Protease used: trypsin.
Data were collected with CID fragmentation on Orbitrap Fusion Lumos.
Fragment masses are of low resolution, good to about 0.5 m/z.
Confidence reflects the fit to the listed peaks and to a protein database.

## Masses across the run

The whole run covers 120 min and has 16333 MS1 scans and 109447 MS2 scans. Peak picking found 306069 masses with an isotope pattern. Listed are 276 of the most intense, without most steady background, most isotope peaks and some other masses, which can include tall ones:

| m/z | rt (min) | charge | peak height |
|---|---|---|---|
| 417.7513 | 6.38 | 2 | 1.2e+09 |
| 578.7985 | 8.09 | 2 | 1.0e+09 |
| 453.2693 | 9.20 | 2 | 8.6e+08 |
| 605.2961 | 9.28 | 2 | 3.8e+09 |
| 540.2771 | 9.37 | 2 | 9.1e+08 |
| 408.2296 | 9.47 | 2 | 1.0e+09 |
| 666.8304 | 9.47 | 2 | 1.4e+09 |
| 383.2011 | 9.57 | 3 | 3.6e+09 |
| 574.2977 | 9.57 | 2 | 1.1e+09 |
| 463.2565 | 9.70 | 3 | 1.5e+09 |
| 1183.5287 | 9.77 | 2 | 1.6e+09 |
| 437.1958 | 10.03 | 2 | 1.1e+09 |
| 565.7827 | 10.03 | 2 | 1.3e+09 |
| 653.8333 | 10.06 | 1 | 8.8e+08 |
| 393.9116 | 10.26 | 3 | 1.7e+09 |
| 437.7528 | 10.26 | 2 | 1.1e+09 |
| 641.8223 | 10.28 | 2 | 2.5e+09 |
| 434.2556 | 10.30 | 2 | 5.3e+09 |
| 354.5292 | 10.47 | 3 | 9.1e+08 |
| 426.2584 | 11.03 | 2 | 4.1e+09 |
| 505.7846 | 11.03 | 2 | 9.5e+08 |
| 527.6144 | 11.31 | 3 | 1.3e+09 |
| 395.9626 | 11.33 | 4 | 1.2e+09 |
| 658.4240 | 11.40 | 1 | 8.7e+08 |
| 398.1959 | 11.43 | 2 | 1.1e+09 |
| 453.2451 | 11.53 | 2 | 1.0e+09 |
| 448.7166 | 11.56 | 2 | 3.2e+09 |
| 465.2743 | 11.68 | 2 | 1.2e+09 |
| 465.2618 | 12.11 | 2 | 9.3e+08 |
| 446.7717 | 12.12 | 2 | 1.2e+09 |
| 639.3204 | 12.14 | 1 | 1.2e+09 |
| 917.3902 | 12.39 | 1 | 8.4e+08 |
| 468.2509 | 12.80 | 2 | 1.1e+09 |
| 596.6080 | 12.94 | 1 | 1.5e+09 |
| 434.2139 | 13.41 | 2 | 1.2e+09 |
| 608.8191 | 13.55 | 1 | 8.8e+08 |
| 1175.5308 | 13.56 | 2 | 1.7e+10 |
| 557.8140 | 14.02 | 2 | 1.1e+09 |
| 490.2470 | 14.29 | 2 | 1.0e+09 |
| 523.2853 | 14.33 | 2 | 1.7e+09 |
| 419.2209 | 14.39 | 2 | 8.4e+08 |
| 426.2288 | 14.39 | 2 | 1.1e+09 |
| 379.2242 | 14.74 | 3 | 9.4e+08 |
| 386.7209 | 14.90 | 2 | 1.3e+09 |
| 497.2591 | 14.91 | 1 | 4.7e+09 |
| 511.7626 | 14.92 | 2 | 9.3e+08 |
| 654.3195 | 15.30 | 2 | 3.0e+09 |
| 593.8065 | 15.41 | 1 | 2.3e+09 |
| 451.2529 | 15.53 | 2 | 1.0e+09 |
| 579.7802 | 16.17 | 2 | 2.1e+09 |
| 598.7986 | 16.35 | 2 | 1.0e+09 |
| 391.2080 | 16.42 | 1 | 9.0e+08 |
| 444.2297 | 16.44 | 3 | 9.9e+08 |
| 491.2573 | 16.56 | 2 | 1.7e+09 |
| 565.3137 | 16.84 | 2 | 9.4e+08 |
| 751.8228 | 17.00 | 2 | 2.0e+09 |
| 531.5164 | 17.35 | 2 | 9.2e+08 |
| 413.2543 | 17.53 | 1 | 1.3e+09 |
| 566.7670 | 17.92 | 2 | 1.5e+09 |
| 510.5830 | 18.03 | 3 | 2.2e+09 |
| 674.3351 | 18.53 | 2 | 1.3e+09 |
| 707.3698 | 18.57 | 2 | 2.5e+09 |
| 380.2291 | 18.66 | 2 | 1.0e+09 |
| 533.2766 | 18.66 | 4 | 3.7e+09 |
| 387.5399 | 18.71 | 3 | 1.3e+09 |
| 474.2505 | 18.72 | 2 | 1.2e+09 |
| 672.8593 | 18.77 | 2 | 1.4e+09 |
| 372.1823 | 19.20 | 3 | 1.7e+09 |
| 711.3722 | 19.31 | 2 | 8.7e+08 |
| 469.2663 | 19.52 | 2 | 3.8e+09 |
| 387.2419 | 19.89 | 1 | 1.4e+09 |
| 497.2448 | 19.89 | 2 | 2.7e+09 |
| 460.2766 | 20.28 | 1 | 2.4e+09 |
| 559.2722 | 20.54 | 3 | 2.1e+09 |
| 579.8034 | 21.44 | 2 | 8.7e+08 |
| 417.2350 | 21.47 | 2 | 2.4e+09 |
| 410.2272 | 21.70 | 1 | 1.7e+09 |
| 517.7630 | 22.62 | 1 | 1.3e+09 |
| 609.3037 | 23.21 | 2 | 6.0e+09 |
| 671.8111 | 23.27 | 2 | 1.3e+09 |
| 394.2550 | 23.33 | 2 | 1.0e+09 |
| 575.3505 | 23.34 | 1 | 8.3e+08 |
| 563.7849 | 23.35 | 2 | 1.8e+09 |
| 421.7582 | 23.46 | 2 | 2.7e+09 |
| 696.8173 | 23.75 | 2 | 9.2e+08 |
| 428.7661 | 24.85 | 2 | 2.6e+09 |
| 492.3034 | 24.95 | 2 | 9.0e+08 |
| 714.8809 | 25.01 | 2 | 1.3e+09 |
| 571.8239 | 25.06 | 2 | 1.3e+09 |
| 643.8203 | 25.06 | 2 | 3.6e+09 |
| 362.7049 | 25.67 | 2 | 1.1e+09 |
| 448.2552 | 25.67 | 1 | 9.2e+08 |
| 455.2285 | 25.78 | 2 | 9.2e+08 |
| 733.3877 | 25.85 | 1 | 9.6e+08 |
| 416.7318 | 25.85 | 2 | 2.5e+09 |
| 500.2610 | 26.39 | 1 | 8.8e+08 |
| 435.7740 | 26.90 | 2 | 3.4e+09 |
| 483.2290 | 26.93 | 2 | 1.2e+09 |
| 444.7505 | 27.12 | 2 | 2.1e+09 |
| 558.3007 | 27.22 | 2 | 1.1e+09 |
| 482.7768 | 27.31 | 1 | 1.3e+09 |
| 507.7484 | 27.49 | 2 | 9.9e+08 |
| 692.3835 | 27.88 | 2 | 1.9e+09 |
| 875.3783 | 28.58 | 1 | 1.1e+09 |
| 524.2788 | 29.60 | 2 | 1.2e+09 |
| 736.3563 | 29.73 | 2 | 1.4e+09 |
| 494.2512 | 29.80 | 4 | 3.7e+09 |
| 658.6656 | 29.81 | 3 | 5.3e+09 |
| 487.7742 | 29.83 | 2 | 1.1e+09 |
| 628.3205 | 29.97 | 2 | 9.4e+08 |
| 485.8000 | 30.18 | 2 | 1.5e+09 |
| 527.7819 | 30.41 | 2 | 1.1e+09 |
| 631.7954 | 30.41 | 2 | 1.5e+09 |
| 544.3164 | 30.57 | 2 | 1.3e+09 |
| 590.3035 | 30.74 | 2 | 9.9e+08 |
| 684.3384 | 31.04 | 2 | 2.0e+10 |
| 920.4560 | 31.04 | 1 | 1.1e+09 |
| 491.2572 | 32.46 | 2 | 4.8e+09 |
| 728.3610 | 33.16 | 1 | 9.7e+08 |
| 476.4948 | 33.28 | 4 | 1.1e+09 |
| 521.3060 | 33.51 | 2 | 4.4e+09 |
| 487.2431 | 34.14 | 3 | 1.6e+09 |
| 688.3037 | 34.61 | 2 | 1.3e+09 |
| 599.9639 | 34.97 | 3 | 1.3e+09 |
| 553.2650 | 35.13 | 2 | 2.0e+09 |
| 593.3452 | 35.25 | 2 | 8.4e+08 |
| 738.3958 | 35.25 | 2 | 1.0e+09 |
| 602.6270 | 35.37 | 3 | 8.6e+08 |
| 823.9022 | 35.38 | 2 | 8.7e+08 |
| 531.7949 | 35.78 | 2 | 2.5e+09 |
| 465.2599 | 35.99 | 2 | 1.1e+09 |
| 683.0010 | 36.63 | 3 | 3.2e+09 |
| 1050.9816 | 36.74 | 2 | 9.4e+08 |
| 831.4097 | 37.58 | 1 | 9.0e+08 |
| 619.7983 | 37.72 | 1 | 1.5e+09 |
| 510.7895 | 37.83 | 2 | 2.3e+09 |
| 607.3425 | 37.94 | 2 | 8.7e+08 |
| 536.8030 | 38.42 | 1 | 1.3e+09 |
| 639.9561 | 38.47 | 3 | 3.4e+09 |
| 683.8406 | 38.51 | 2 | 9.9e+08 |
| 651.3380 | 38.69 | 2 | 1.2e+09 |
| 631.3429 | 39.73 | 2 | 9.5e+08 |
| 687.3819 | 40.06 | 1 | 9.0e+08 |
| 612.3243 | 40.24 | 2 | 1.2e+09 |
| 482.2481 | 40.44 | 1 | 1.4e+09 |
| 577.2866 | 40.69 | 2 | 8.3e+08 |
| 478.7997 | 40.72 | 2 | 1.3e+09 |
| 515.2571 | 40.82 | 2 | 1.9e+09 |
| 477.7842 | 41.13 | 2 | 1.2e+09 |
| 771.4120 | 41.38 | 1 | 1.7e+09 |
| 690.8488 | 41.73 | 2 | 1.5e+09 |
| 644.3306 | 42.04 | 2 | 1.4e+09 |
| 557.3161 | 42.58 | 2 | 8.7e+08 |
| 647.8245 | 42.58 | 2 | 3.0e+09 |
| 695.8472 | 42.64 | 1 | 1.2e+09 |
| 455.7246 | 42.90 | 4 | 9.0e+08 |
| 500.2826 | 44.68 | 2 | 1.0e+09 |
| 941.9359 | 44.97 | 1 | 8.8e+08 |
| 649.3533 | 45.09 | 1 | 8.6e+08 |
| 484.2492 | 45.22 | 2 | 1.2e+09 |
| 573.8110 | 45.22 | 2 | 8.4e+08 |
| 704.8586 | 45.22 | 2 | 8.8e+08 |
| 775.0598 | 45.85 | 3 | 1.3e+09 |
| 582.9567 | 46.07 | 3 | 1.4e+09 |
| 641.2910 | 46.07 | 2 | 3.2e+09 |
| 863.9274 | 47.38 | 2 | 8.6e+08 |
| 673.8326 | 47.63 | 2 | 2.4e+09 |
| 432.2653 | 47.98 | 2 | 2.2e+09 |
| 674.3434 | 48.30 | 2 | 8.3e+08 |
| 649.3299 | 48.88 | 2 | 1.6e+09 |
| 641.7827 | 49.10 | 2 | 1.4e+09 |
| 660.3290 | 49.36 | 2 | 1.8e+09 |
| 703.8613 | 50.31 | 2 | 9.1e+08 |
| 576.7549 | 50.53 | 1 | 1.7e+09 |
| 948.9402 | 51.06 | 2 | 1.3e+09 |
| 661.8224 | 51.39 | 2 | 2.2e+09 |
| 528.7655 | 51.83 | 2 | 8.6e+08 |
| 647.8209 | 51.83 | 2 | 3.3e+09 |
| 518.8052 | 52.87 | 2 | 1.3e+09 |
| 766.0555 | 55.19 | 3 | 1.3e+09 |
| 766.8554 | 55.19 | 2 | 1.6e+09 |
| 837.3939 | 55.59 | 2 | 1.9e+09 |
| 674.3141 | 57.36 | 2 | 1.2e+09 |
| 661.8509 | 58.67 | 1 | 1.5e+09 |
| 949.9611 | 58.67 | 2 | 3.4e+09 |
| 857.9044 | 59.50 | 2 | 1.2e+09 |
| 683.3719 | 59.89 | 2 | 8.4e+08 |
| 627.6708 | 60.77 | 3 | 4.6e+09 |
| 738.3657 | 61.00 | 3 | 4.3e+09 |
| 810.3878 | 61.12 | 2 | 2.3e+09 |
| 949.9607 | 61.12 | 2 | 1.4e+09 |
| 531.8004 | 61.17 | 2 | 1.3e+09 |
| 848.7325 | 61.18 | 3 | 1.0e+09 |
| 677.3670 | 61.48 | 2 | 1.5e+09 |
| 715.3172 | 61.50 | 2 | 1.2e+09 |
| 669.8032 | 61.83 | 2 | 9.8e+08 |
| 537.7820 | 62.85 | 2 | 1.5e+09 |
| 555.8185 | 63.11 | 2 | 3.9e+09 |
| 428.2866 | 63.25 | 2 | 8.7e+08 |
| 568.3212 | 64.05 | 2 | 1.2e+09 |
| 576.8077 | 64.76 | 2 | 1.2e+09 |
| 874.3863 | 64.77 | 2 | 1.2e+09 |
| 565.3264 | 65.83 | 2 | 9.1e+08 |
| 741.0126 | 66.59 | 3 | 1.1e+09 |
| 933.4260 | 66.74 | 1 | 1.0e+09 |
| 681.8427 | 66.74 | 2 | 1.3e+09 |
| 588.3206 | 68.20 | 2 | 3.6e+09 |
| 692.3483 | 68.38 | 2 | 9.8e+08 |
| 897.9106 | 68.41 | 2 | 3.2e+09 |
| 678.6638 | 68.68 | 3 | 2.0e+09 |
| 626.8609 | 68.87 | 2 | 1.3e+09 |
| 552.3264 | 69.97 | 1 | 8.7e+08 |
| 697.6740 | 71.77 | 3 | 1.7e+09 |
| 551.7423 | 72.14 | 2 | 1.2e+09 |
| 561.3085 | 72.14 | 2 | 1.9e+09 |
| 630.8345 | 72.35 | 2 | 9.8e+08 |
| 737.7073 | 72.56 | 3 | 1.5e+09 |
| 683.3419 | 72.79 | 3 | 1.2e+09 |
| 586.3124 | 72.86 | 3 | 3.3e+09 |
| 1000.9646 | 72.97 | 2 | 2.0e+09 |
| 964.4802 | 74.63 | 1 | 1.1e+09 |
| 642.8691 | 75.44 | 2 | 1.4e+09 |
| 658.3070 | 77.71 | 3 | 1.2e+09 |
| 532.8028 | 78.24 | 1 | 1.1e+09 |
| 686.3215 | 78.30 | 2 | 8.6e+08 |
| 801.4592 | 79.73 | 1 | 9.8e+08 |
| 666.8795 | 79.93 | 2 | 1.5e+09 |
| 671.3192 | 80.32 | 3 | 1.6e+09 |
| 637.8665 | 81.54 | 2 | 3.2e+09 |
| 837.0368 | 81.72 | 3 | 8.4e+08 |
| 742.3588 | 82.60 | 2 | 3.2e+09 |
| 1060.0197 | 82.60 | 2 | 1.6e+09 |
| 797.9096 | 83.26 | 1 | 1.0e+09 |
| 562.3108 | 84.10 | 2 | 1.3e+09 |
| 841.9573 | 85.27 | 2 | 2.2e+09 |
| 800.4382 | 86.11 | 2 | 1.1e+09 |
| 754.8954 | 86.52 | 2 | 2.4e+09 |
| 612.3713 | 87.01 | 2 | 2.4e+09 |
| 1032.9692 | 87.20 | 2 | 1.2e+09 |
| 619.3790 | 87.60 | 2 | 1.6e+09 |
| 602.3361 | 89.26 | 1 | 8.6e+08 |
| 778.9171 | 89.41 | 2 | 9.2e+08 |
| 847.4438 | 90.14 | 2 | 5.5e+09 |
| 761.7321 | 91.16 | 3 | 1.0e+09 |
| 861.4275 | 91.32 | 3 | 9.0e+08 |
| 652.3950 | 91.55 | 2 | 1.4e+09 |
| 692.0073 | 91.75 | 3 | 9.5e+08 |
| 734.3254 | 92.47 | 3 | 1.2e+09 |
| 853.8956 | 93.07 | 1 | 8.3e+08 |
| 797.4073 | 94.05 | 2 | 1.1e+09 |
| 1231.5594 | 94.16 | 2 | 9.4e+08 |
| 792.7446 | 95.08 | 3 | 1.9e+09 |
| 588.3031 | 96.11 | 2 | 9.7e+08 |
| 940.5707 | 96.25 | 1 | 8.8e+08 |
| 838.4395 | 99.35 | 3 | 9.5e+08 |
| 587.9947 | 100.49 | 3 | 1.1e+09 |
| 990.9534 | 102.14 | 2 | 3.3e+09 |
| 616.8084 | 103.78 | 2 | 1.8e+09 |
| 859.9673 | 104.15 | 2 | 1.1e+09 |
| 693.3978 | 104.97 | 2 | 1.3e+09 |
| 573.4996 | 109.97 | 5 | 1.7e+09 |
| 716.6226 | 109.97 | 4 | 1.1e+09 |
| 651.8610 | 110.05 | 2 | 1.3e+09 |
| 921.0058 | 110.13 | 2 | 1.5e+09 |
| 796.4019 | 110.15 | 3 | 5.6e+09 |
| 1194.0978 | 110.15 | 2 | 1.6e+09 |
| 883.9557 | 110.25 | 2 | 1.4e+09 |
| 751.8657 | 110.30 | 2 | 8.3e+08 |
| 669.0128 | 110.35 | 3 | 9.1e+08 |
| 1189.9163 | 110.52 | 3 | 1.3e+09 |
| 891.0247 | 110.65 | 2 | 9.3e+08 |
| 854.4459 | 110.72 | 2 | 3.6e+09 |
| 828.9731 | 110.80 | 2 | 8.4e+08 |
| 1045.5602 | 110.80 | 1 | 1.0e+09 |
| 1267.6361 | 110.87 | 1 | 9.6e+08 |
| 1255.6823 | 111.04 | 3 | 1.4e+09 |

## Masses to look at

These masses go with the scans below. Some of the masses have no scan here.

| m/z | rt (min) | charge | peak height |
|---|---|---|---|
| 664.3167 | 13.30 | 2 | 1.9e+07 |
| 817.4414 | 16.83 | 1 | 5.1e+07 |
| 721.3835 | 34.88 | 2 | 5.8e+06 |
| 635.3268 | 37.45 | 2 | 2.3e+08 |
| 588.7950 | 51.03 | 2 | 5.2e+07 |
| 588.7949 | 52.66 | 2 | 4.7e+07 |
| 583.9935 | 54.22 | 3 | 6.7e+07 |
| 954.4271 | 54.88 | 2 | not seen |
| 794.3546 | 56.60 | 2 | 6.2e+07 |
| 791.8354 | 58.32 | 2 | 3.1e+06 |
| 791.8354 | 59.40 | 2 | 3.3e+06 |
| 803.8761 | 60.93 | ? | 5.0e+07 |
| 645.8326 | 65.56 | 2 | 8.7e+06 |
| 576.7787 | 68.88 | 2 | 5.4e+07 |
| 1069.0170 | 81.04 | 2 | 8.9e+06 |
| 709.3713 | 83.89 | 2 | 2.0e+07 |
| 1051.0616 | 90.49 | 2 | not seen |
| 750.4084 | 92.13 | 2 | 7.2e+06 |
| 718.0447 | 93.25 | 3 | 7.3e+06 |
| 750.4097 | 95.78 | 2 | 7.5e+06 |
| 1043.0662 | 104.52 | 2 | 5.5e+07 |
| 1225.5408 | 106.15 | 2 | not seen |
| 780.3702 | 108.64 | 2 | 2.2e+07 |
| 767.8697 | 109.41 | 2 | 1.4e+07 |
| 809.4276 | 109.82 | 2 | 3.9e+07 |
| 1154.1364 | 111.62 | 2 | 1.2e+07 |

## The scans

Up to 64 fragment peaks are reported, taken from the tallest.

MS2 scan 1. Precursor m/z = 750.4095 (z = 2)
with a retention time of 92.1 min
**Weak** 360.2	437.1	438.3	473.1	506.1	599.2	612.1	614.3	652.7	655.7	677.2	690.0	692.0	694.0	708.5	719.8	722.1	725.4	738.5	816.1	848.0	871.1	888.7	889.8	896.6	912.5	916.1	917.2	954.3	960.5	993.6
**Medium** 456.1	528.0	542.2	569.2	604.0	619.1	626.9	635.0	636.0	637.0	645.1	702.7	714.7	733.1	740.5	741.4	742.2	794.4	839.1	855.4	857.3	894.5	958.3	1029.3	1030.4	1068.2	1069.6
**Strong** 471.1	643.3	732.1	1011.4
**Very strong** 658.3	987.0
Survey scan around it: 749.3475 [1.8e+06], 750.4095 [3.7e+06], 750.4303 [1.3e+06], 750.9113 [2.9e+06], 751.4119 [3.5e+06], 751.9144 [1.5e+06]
Proposed peptide: EGMIDVLVTAPINK
Match confidence: 99%
Identified fragments: y4 (471.1); y5 +A (542.2); y6 +T (643.3); y8 +LV (855.4); y9 +V (954.3); y10 +D (1069.6); b6 (645.1); b8 +LV (857.3); b9 +T (958.3); b10 +A (1029.3); b5-H2O (528.0); b10-H2O (1011.4); precursor-H2O++ (741.4)

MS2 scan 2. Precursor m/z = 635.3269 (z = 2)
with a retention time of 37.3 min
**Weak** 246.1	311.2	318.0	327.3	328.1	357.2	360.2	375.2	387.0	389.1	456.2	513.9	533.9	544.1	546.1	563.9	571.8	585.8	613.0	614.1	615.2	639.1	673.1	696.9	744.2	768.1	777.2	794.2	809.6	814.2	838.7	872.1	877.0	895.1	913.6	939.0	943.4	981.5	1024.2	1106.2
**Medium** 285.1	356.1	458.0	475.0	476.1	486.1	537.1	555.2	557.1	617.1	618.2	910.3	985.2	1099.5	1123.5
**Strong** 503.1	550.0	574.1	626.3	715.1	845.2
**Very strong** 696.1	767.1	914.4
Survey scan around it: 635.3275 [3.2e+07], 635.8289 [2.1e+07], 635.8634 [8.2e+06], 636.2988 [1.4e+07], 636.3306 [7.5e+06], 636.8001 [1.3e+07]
Proposed peptide: VANAFAGYTEVK
Match confidence: 99%
Identified fragments: y2 +VK (246.1); y3 +E (375.2); y4 +T (476.1); y5 +Y (639.1); y6 +G (696.1); y7 +A (767.1); y8 +F (914.4); y9 +A (985.2); y10 +N (1099.5); y10++ (550.0); y11++ +A (585.8); b3 +VAN (285.1); b4 +A (356.1); b5 +F (503.1); b6 +A (574.1); b8 +GY (794.2); b9 +T (895.1); b10 +E (1024.2); b11 +V (1123.5); b5-NH3 (486.1); b6-NH3 (557.1); b7-NH3 (614.1); b8-NH3 (777.2); a4 (328.1); a5 (475.0); y8++ or y4-H2O (458.0); precursor-H2O++ (626.3); y6 isotope (696.9); y7 isotope (768.1)

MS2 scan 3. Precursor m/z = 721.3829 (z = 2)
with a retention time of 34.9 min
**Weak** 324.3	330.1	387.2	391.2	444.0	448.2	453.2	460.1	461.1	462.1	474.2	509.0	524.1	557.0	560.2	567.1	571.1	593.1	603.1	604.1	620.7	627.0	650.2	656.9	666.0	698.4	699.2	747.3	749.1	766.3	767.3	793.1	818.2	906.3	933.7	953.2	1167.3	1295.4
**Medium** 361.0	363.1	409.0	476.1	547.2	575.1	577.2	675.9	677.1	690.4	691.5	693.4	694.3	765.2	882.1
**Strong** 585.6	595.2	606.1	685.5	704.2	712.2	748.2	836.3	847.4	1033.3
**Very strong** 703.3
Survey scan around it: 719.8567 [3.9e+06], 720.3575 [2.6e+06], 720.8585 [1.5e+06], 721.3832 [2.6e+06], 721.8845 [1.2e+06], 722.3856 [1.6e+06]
Proposed peptide: GTIHWVAAPYAQK
Match confidence: 99%
Identified fragments: y4 (509.0); y5 +P (606.1); y7 +AA (748.2); y8 +V (847.4); y9 +W (1033.3); y10++ +H (585.6); b4 (409.0); b5 +W (595.2); b6 +V (694.3); b7 +A (765.2); b8 +A (836.3); b11 +PYA (1167.3); b12 +Q (1295.4); b4-H2O (391.2); b5-H2O (577.2); b7-H2O (747.3); b8-H2O (818.2); a5 (567.1); precursor-H2O++ (712.2); y7 isotope (749.1); b7 isotope (766.3)

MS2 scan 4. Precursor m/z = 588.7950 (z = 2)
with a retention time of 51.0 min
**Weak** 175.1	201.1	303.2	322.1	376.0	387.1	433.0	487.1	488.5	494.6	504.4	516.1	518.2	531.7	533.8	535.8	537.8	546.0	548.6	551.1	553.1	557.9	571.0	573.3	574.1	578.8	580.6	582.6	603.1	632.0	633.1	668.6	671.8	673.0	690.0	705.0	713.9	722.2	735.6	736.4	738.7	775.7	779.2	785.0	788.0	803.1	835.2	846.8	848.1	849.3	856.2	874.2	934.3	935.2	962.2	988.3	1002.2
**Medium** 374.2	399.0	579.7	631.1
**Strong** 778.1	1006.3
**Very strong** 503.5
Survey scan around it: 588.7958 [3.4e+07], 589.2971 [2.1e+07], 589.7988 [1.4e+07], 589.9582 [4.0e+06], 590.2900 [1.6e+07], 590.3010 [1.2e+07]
Proposed peptide: AVC[Nethylmaleimide]FGSLAQR
Match confidence: 99%
Identified fragments: y3 +AQR (374.2); y4 +L (487.1); y5 +S (574.1); y6 +G (631.1); y7 +F (778.1); y8 +C[Nethylmaleimide] (1006.3); y8++ (503.5); y9++ +V (553.1); b3 +AVC[Nethylmaleimide] (399.0); b4 +F (546.0); b5 +G (603.1); b6 +S (690.0); b7 +L (803.1); b8 +A (874.2); b9 +Q (1002.2); y8-H2O (988.3); b8-H2O (856.2); a4 (518.2); precursor-H2O++ (579.7); y6 isotope (632.0); y7 isotope (779.2)

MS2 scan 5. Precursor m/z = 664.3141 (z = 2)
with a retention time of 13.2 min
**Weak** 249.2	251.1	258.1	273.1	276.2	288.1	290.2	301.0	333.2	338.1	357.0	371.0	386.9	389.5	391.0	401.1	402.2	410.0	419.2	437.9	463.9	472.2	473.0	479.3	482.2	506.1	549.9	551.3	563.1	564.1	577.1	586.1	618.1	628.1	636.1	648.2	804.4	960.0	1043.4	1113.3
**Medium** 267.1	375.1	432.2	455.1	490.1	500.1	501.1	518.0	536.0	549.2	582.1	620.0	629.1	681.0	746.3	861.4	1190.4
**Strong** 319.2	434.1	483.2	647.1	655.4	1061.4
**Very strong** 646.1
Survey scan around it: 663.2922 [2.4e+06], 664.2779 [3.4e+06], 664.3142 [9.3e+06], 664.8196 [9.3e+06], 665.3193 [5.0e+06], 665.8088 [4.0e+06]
Proposed peptide: unassigned

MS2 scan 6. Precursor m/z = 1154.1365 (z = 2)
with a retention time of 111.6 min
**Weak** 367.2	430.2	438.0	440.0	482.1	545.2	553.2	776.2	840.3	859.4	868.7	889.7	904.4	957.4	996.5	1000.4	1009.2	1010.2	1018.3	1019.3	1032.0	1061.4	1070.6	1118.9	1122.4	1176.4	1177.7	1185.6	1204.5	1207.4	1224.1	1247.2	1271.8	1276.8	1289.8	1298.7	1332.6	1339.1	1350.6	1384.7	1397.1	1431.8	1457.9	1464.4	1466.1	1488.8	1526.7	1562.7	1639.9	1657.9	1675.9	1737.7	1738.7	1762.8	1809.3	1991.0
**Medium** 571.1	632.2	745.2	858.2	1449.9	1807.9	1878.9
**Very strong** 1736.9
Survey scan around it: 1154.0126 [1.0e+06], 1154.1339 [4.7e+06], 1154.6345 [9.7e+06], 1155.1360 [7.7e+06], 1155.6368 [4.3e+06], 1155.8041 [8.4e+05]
Proposed peptide: DSILAAPLC[Nethylmaleimide]LDLVLLSDLAAR
Match confidence: 99%
Identified fragments: y4 (430.2); y5 +D (545.2); y6 +S (632.2); y7 +L (745.2); y8 +L (858.2); y9 +V (957.4); y10 +L (1070.6); y11 +D (1185.6); y12 +L (1298.7); y13 +C[Nethylmaleimide] (1526.7); y14 +L (1639.9); y15 +P (1736.9); y16 +A (1807.9); y16++ (904.4); y17 +A (1878.9); y18++ +L (996.5); b6 (571.1); b10 (1122.4); b12 +DL (1350.6); b14 +VL (1562.7); b15 +L (1675.9); b16 +S (1762.8); b18 +DL (1991.0); y8-H2O (840.3); b5-H2O (482.1); b6-H2O (553.2); b12-H2O (1332.6); b13-H2O (1431.8); b15-H2O (1657.9); y8 isotope (859.4); y15 isotope (1737.7)

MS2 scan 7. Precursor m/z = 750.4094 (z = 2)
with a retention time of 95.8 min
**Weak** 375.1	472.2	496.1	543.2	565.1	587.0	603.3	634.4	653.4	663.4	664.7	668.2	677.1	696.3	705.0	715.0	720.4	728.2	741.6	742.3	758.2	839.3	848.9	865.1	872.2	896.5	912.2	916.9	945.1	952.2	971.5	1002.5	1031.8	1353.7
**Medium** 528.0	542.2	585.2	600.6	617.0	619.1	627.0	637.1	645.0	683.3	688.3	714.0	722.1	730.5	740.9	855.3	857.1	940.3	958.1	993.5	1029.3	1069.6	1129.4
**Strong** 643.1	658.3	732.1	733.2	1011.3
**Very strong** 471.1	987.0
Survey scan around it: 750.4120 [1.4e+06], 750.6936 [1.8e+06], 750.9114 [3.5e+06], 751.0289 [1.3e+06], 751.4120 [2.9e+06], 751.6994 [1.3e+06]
Same precursor as scan 1, but 4 min later. Shared peaks include that scan's b6, b8, b10, y4, y5, y6, y8 and y10.
Proposed peptide: EGMIDVLVTAPINK
Match confidence: 99%
Identified fragments: y4 (471.1); y5 +A (542.2); y6 +T (643.1); y7 +V (742.3); y8 +L (855.3); y10 +DV (1069.6); b6 (645.0); b7 +L (758.2); b8 +V (857.1); b10 +TA (1029.3); b5-H2O (528.0); b6-H2O (627.0); b8-H2O (839.3); b9-H2O (940.3); b10-H2O (1011.3); a6 (617.0); y4 isotope (472.2); y5 isotope (543.2)

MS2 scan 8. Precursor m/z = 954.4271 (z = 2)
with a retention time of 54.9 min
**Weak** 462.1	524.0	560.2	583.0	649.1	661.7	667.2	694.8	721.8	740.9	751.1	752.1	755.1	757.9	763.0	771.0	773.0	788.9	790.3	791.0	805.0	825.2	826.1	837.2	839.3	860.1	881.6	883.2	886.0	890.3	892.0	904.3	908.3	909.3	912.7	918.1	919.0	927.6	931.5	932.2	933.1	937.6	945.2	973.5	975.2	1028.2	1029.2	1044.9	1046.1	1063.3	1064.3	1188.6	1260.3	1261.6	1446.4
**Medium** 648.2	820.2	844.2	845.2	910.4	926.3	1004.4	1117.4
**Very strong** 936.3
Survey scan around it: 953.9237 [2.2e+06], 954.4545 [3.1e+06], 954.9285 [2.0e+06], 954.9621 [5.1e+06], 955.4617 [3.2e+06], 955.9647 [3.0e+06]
Proposed peptide: TSTN[Deamidated]DETWQPVWGEEK
Match confidence: 35%
Alternative assignments: TSTNDETWQPVWGEEK picked at isotope +1 (prob. 10%); something unlisted (prob. 55%)
The 1 Da shift has two readings: isotope or deamidation.
Identified fragments, assuming the first: y4 (462.1); y5 +W (648.2); y7 +PV (844.2); y11++ (694.8); y15++ (904.3); b8 (936.3); b9 +Q (1064.3); b11 +PV (1260.3); b12 +W (1446.4); b8-H2O (918.1); b9-H2O (1046.1); a8 (908.3)

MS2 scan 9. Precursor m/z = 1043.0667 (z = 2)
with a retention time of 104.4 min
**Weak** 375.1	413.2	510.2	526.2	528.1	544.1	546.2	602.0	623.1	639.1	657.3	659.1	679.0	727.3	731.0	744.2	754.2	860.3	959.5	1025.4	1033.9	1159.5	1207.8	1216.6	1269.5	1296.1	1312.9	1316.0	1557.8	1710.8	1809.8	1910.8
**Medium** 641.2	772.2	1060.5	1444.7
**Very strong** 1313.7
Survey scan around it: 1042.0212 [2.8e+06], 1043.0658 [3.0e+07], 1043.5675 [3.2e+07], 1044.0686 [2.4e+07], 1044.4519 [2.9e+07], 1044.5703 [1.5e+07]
Proposed peptide: IIDSVLMPGVTVEEGAVVTR
Match confidence: 99%
Identified fragments: y3 +VTR (375.1); y8 (860.3); y9 +V (959.5); y10 +T (1060.5); y12 +GV (1216.6); y13 +P (1313.7); y14 +M (1444.7); y15 +L (1557.8); b6 (641.2); b7 +M (772.2); b10 +PGV (1025.4); b17 (1710.8); b18 +V (1809.8); b5-H2O (510.2); b6-H2O (623.1); b7-H2O (754.2)

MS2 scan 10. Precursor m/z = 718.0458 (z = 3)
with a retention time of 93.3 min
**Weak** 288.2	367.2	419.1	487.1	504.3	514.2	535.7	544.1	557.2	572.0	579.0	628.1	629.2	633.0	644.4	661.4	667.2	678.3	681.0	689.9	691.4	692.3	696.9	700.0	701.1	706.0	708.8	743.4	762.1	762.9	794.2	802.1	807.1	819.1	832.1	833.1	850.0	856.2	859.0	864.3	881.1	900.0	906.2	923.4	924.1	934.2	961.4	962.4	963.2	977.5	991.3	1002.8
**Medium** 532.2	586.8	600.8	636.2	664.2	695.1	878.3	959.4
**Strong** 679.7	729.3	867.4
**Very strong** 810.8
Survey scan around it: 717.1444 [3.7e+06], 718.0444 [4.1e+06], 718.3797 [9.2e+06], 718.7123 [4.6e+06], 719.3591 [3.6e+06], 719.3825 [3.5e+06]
Proposed peptide: FSALLYVSAINGMRPADAQK
Match confidence: 99%
Identified fragments: y6 (629.2); y10++ (544.1); y11++ +I (600.8); y12++ +A (636.2); y13++ +S (679.7); y14++ +V (729.3); y16++ +LY (867.4); y18++ +AL (959.4); b4 (419.1); y5 or b5 (532.2); y15++ or b15++ (810.8)

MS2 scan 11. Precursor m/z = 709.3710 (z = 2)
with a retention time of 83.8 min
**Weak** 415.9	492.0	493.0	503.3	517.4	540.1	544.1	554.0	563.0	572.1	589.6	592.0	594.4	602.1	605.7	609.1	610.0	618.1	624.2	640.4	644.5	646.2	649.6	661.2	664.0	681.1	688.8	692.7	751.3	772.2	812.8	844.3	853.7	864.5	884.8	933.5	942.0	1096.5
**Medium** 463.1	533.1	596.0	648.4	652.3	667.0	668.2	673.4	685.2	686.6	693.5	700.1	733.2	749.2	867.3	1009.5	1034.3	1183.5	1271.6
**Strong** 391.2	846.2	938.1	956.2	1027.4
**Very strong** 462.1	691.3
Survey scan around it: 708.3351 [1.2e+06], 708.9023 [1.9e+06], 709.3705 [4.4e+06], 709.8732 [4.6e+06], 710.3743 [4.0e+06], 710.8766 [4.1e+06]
Proposed peptide: AYSSYISLAAPFK
Match confidence: 99%
Identified fragments: y3 +PFK (391.2); y4 +A (462.1); y5 +A (533.1); y6 +L (646.2); y7 +S (733.2); y8 +I (846.2); y9 +Y (1009.5); y10 +S (1096.5); y11 +S (1183.5); b5 (572.1); b6 +I (685.2); b7 +S (772.2); b9 +LA (956.2); b10 +A (1027.4); b12 +PF (1271.6); b5-H2O (554.0); b8-H2O (867.3); a5 (544.1); precursor-H2O++ (700.1); y4 isotope (463.1)

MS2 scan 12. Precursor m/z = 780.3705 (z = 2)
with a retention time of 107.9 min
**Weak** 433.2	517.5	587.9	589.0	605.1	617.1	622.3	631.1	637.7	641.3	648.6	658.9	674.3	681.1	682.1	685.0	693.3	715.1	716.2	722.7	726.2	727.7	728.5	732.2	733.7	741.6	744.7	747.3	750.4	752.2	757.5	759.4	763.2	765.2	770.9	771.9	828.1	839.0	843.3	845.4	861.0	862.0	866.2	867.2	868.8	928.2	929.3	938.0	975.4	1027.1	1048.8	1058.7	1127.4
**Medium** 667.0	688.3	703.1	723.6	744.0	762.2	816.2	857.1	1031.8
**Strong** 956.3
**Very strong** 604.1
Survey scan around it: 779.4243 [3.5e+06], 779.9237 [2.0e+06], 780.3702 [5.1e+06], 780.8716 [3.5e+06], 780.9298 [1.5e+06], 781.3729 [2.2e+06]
Proposed peptide: C[Nethylmaleimide]SWEILVPSMNR
Match confidence: 90%
Identified fragments: y5 (604.1); y6 +V (703.1); y7 +L (816.2); y8 +I (929.3); b4 (631.1); b5 +I (744.0); b6 +L (857.1); b7 +V (956.3); y6-H2O (685.0); b7-H2O (938.0); precursor-H2O++ (770.9); y5 isotope (605.1)

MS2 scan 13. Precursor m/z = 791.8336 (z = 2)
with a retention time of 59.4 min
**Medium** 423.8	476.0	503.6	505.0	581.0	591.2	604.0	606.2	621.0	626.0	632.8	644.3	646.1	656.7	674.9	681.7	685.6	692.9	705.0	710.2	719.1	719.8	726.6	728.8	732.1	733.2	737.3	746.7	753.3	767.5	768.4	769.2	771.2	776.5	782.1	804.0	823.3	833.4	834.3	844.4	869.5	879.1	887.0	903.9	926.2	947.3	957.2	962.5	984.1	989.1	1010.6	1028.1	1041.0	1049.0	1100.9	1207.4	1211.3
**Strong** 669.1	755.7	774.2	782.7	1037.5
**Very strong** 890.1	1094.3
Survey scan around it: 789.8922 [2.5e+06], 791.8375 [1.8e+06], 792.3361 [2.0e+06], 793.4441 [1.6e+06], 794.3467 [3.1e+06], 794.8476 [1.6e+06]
Proposed peptide: MDELGFGNC[Nethylmaleimide]TNTR
Match confidence: 99%
Identified fragments: y5 (719.1); y6 +N (833.4); y7 +G (890.1); y8 +F (1037.5); y9 +G (1094.3); y10 +L (1207.4); y11++ +E (669.1); b7-H2O (732.1); precursor-H2O++ (782.7); y6 isotope (834.3)

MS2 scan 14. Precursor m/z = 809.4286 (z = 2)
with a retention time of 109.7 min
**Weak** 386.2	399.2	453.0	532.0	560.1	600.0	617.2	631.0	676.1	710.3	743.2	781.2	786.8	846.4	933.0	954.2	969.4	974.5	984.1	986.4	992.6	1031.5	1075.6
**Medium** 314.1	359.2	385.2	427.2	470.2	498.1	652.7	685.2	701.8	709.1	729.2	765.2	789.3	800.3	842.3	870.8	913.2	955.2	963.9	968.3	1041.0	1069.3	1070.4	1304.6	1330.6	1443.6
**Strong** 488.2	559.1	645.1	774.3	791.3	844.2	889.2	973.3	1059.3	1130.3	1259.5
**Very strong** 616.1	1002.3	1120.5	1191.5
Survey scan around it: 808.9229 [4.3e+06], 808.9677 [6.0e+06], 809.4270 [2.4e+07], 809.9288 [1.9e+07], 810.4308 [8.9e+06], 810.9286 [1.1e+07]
Proposed peptide: AELIAFEDLGAEALR
Match confidence: 99%
Identified fragments: y3 +ALR (359.2); y4 +E (488.2); y5 +A (559.1); y6 +G (616.1); y7 +L (729.2); y8 +D (844.2); y9 +E (973.3); y10 +F (1120.5); y11 +A (1191.5); y12 +I (1304.6); y12++ (652.7); y13++ +L (709.1); b3 +AEL (314.1); b4 +I (427.2); b5 +A (498.1); b6 +F (645.1); b7 +E (774.3); b8 +D (889.2); b9 +L (1002.3); b10 +G (1059.3); b11 +A (1130.3); b12 +E (1259.5); b13 +A (1330.6); b14 +L (1443.6); b9-H2O (984.1); a4 (399.2); a10 (1031.5); a5 or y4-H2O (470.2); precursor-H2O++ (800.3); y5 isotope (560.1); y9 isotope (974.5)

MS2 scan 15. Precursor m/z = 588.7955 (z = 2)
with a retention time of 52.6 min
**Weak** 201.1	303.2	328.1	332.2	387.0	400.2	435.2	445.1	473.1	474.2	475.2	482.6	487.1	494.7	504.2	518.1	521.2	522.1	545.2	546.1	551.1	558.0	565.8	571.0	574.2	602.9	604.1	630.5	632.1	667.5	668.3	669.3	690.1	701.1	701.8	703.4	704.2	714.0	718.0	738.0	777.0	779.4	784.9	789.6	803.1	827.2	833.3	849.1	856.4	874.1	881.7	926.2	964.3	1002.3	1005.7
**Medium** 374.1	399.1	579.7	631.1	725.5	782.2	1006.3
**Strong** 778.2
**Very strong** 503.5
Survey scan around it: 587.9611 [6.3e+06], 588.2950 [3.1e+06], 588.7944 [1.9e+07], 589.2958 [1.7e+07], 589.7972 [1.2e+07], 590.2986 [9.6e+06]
Same precursor as scan 4, but 2 min later. Shared peaks include that scan's b9, y3, y4, y5, y6, y7, y8 and y8++.
Proposed peptide: AVC[Nethylmaleimide]FGSLAQR
Match confidence: 99%
Identified fragments: y3 +AQR (374.1); y4 +L (487.1); y5 +S (574.2); y6 +G (631.1); y7 +F (778.2); y8 +C[Nethylmaleimide] (1006.3); y8++ (503.5); b3 +AVC[Nethylmaleimide] (399.1); b4 +F (546.1); b6 +GS (690.1); b9 +LAQ (1002.3); a4 (518.1); precursor-H2O++ (579.7); b3 isotope (400.2); y6 isotope (632.1)

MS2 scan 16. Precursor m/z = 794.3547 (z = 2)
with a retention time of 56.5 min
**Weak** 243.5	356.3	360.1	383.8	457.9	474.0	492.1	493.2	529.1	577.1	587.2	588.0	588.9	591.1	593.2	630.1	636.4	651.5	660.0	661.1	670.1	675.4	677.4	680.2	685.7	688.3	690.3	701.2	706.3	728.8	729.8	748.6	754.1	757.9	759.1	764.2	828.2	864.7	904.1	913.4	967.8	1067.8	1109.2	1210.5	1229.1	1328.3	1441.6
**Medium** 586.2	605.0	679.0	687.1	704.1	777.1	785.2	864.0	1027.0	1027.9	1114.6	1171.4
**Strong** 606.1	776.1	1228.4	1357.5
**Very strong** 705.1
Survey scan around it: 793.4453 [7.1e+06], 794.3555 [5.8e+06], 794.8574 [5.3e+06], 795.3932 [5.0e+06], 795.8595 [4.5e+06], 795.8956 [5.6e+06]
Proposed peptide: MVEGGSYYDYYIK
Match confidence: 99%
Identified fragments: y4 (586.2); y5 +D (701.2); y8 +SYY (1114.6); y9 +G (1171.4); y10 +G (1228.4); y11 +E (1357.5); y11++ (679.0); y12++ +V (728.8); b3 +MVE (360.1); b5 +GG (474.0); b11 (1328.3); b12 +I (1441.6); y10-H2O (1210.5); precursor-H2O++ (785.2); y4 isotope (587.2)

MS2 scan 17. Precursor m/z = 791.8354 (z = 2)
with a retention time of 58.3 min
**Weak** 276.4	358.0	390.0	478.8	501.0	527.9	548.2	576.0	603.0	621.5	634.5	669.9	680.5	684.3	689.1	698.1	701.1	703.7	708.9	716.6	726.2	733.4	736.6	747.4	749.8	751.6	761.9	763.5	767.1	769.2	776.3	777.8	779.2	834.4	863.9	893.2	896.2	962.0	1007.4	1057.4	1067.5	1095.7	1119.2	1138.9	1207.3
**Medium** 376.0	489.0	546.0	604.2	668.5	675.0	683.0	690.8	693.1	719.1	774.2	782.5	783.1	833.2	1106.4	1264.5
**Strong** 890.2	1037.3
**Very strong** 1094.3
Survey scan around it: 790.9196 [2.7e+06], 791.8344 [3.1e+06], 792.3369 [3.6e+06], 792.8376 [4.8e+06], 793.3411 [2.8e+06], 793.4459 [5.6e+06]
The same precursor as scan 13. The peaks in common include that scan's y5, y6, y7, y8, y9 and y10.
Proposed peptide: MDELGFGNC[Nethylmaleimide]TNTR
Match confidence: 99%
Identified fragments: y3 +NTR (390.0); y5 +C[Nethylmaleimide]T (719.1); y6 +N (833.2); y7 +G (890.2); y8 +F (1037.3); y9 +G (1094.3); y10 +L (1207.3); y10++ (604.2); y12++ +DE (726.2); b3 +MDE (376.0); b4 +L (489.0); b5 +G (546.0); b6 +F (693.1); y5-H2O (701.1); b3-H2O (358.0); precursor-H2O++ (782.5); y6 isotope (834.4)

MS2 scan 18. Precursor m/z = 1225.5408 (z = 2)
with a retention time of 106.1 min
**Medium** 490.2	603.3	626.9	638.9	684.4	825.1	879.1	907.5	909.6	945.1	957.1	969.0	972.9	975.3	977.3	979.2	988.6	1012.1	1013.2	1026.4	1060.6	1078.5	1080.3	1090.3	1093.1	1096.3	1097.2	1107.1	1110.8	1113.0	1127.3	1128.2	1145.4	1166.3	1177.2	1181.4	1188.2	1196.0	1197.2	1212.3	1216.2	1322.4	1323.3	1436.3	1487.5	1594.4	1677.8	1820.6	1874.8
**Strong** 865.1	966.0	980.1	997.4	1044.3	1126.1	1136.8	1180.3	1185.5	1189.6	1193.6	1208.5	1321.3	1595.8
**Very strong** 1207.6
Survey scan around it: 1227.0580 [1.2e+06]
Proposed peptide: NVMIDEFQDTSRM[Oxidation]QWDNFR picked at isotope +2
Match confidence: 30%
Alternative assignments: GPIMLDEVEC[Nethylmaleimide]TGTESSLASC[Nethylmaleimide]R picked at isotope +2 (prob. 10%); something unlisted (prob. 60%)
More than one sequence is compatible with the scan.
Identified fragments, assuming the first: b8 (977.3); b10 +DT (1193.6); b6-H2O (684.4); y13-H2O++ or y6 (865.1)

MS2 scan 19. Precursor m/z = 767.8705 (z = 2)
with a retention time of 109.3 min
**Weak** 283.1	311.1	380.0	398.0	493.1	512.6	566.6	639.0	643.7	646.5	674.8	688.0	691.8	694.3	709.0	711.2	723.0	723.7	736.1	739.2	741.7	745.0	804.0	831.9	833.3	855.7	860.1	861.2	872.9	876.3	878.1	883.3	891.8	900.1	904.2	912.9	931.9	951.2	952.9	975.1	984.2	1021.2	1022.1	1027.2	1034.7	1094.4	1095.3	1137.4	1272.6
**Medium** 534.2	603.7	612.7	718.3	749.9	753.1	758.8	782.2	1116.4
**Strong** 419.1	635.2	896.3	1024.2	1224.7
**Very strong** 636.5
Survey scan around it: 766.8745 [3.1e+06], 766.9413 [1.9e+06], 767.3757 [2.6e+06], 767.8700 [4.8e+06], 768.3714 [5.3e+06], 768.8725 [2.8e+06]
Proposed peptide: YFSLQNFTDPFR
Match confidence: 99%
Identified fragments: y3 +PFR (419.1); y4 +D (534.2); y5 +T (635.2); y6 +F (782.2); y7 +N (896.3); y8 +Q (1024.2); y9 +L (1137.4); y10 +S (1224.7); y10++ (612.7); b2 +YF (311.1); b3 +S (398.0); b5 +LQ (639.0); b6 +N (753.1); b9 +FTD (1116.4); y10-H2O++ (603.7); b3-H2O (380.0); b4-H2O (493.1); b6-NH3 (736.1); b7-NH3 (883.3); a2 (283.1); precursor-H2O++ (758.8)

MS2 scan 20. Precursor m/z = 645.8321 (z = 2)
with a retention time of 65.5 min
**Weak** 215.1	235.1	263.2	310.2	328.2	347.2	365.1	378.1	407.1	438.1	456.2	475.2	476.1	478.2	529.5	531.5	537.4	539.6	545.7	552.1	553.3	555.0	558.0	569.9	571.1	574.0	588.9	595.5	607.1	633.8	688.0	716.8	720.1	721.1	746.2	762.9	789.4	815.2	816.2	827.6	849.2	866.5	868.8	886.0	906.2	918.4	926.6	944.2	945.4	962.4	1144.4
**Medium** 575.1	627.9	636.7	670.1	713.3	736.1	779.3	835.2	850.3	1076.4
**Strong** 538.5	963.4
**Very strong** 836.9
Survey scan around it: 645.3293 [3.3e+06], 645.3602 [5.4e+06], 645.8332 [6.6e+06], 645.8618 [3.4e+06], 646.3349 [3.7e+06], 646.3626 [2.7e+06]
Proposed peptide: MTLEQLVQDGR picked at isotope +1
Match confidence: 50%
Alternative assignments: KGAAGGM[Oxidation]AAAGREK (prob. 15%); something unlisted (prob. 35%)
More than one sequence is compatible with the scan.
Identified fragments, assuming the first: y3 +DGR (347.2); y5 +VQ (574.0); b3-H2O (328.2); b4 or y4 (475.2)

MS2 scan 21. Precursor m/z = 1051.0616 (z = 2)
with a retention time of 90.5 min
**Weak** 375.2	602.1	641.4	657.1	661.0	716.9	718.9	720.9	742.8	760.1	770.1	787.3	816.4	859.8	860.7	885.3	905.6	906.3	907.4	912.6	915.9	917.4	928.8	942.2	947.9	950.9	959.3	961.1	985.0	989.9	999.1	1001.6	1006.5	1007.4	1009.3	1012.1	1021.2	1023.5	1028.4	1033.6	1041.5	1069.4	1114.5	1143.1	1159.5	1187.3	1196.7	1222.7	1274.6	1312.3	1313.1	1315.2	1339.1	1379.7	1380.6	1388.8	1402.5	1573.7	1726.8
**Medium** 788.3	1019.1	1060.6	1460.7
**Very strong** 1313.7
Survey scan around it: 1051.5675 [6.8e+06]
Compared with scan 9, this peptide measures about 15.99 Da heavier. Shared peaks include scan 9's b6, y3, y10 and y13. Moved by the same mass: scan 9's b7 to 788.3, b10 to 1041.5, b17 to 1726.8, y14 to 1460.7, y15 to 1573.7.
Proposed peptide: IIDSVLM[Oxidation]PGVTVEEGAVVTR
Match confidence: 99%
Identified fragments: y3 +VTR (375.2); y10 (1060.6); y11 +V (1159.5); y13 +PG (1313.7); y14 +M[Oxidation] (1460.7); y15 +L (1573.7); y15++ (787.3); b6 (641.4); b7 +M[Oxidation] (788.3); b8 +P (885.3); b10 +GV (1041.5); b17 (1726.8); b10-H2O (1023.5)

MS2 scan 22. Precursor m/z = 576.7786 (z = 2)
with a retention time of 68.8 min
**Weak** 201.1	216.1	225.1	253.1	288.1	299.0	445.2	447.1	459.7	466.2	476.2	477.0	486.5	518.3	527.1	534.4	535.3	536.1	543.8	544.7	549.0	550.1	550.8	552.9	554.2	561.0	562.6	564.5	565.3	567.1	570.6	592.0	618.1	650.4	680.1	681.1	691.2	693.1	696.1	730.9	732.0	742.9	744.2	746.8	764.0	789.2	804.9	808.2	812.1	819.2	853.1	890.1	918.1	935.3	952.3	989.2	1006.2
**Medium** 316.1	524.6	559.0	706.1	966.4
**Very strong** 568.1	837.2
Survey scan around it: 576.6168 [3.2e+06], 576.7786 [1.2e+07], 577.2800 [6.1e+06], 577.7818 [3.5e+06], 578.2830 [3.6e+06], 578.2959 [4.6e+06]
Proposed peptide: WEMNFNIAK
Match confidence: 95%
Identified fragments: y4 (445.2); y6 +NF (706.1); y7 +M (837.2); y8 +E (966.4); b2 +WE (316.1); b3 +M (447.1); b4 +N (561.0); b7 +FNI (935.3); b8 +A (1006.2); y2-NH3 (201.1); b5-NH3 (691.2); a2 (288.1); precursor-H2O++ (568.1)

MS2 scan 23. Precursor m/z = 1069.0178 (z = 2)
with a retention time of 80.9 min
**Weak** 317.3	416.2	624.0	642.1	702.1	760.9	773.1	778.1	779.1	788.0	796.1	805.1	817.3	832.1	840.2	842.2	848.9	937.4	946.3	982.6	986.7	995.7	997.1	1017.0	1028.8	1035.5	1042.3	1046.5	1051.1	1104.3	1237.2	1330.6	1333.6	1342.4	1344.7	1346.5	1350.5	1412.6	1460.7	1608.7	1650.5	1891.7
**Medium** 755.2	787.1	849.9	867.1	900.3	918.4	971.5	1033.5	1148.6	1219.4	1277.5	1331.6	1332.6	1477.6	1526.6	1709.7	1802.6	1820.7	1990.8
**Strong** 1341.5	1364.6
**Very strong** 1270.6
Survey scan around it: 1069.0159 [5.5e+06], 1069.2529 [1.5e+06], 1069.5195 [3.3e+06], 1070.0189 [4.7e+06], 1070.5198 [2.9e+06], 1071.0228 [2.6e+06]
Proposed peptide: GGTVITMLSEDDTDNTAVAVK
Match confidence: 99%
Identified fragments: y3 +AVK (317.3); y4 +V (416.2); y7 +NTA (702.1); y8 +D (817.3); y9 +T (918.4); y10 +D (1033.5); y11 +D (1148.6); y12 +E (1277.5); y13 +S (1364.6); y14 +L (1477.6); y15 +M (1608.7); y15++ (805.1); y16 +T (1709.7); b11 (1104.3); b12 +D (1219.4); b16 (1650.5); b18 +AV (1820.7); b19 +A (1891.7); b20 +V (1990.8); y9-H2O (900.3); y13-H2O (1346.5); y14-NH3 (1460.7); b7-H2O (642.1); b8-H2O (755.2); b9-H2O (842.2); b10-H2O (971.5); b18-H2O (1802.6)

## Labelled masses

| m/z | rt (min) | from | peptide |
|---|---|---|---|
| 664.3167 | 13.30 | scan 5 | no label |
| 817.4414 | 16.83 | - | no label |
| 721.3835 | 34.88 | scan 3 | GTIHWVAAPYAQK |
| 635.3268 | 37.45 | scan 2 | VANAFAGYTEVK |
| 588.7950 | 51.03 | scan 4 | AVC[Nethylmaleimide]FGSLAQR |
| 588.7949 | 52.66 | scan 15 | AVC[Nethylmaleimide]FGSLAQR |
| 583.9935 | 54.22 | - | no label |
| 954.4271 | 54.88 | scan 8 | TSTN[Deamidated]DETWQPVWGEEK (only a guess) |
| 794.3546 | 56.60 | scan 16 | MVEGGSYYDYYIK |
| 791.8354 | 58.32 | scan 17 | MDELGFGNC[Nethylmaleimide]TNTR |
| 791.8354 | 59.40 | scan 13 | MDELGFGNC[Nethylmaleimide]TNTR |
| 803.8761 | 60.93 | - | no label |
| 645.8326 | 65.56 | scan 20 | MTLEQLVQDGR picked at isotope +1 (uncertain) |
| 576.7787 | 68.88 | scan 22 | WEMNFNIAK |
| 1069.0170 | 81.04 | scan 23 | GGTVITMLSEDDTDNTAVAVK |
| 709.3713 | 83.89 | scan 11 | AYSSYISLAAPFK |
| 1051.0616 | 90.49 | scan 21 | IIDSVLM[Oxidation]PGVTVEEGAVVTR |
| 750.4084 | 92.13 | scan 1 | EGMIDVLVTAPINK |
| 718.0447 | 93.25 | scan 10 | FSALLYVSAINGMRPADAQK |
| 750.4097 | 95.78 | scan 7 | EGMIDVLVTAPINK |
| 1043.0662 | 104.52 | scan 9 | IIDSVLMPGVTVEEGAVVTR |
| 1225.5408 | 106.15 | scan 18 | NVMIDEFQDTSRM[Oxidation]QWDNFR picked at isotope +2 (only a guess) |
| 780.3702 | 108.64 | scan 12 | C[Nethylmaleimide]SWEILVPSMNR |
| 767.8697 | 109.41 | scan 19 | YFSLQNFTDPFR |
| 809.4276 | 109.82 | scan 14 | AELIAFEDLGAEALR |
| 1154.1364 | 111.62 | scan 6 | DSILAAPLC[Nethylmaleimide]LDLVLLSDLAAR |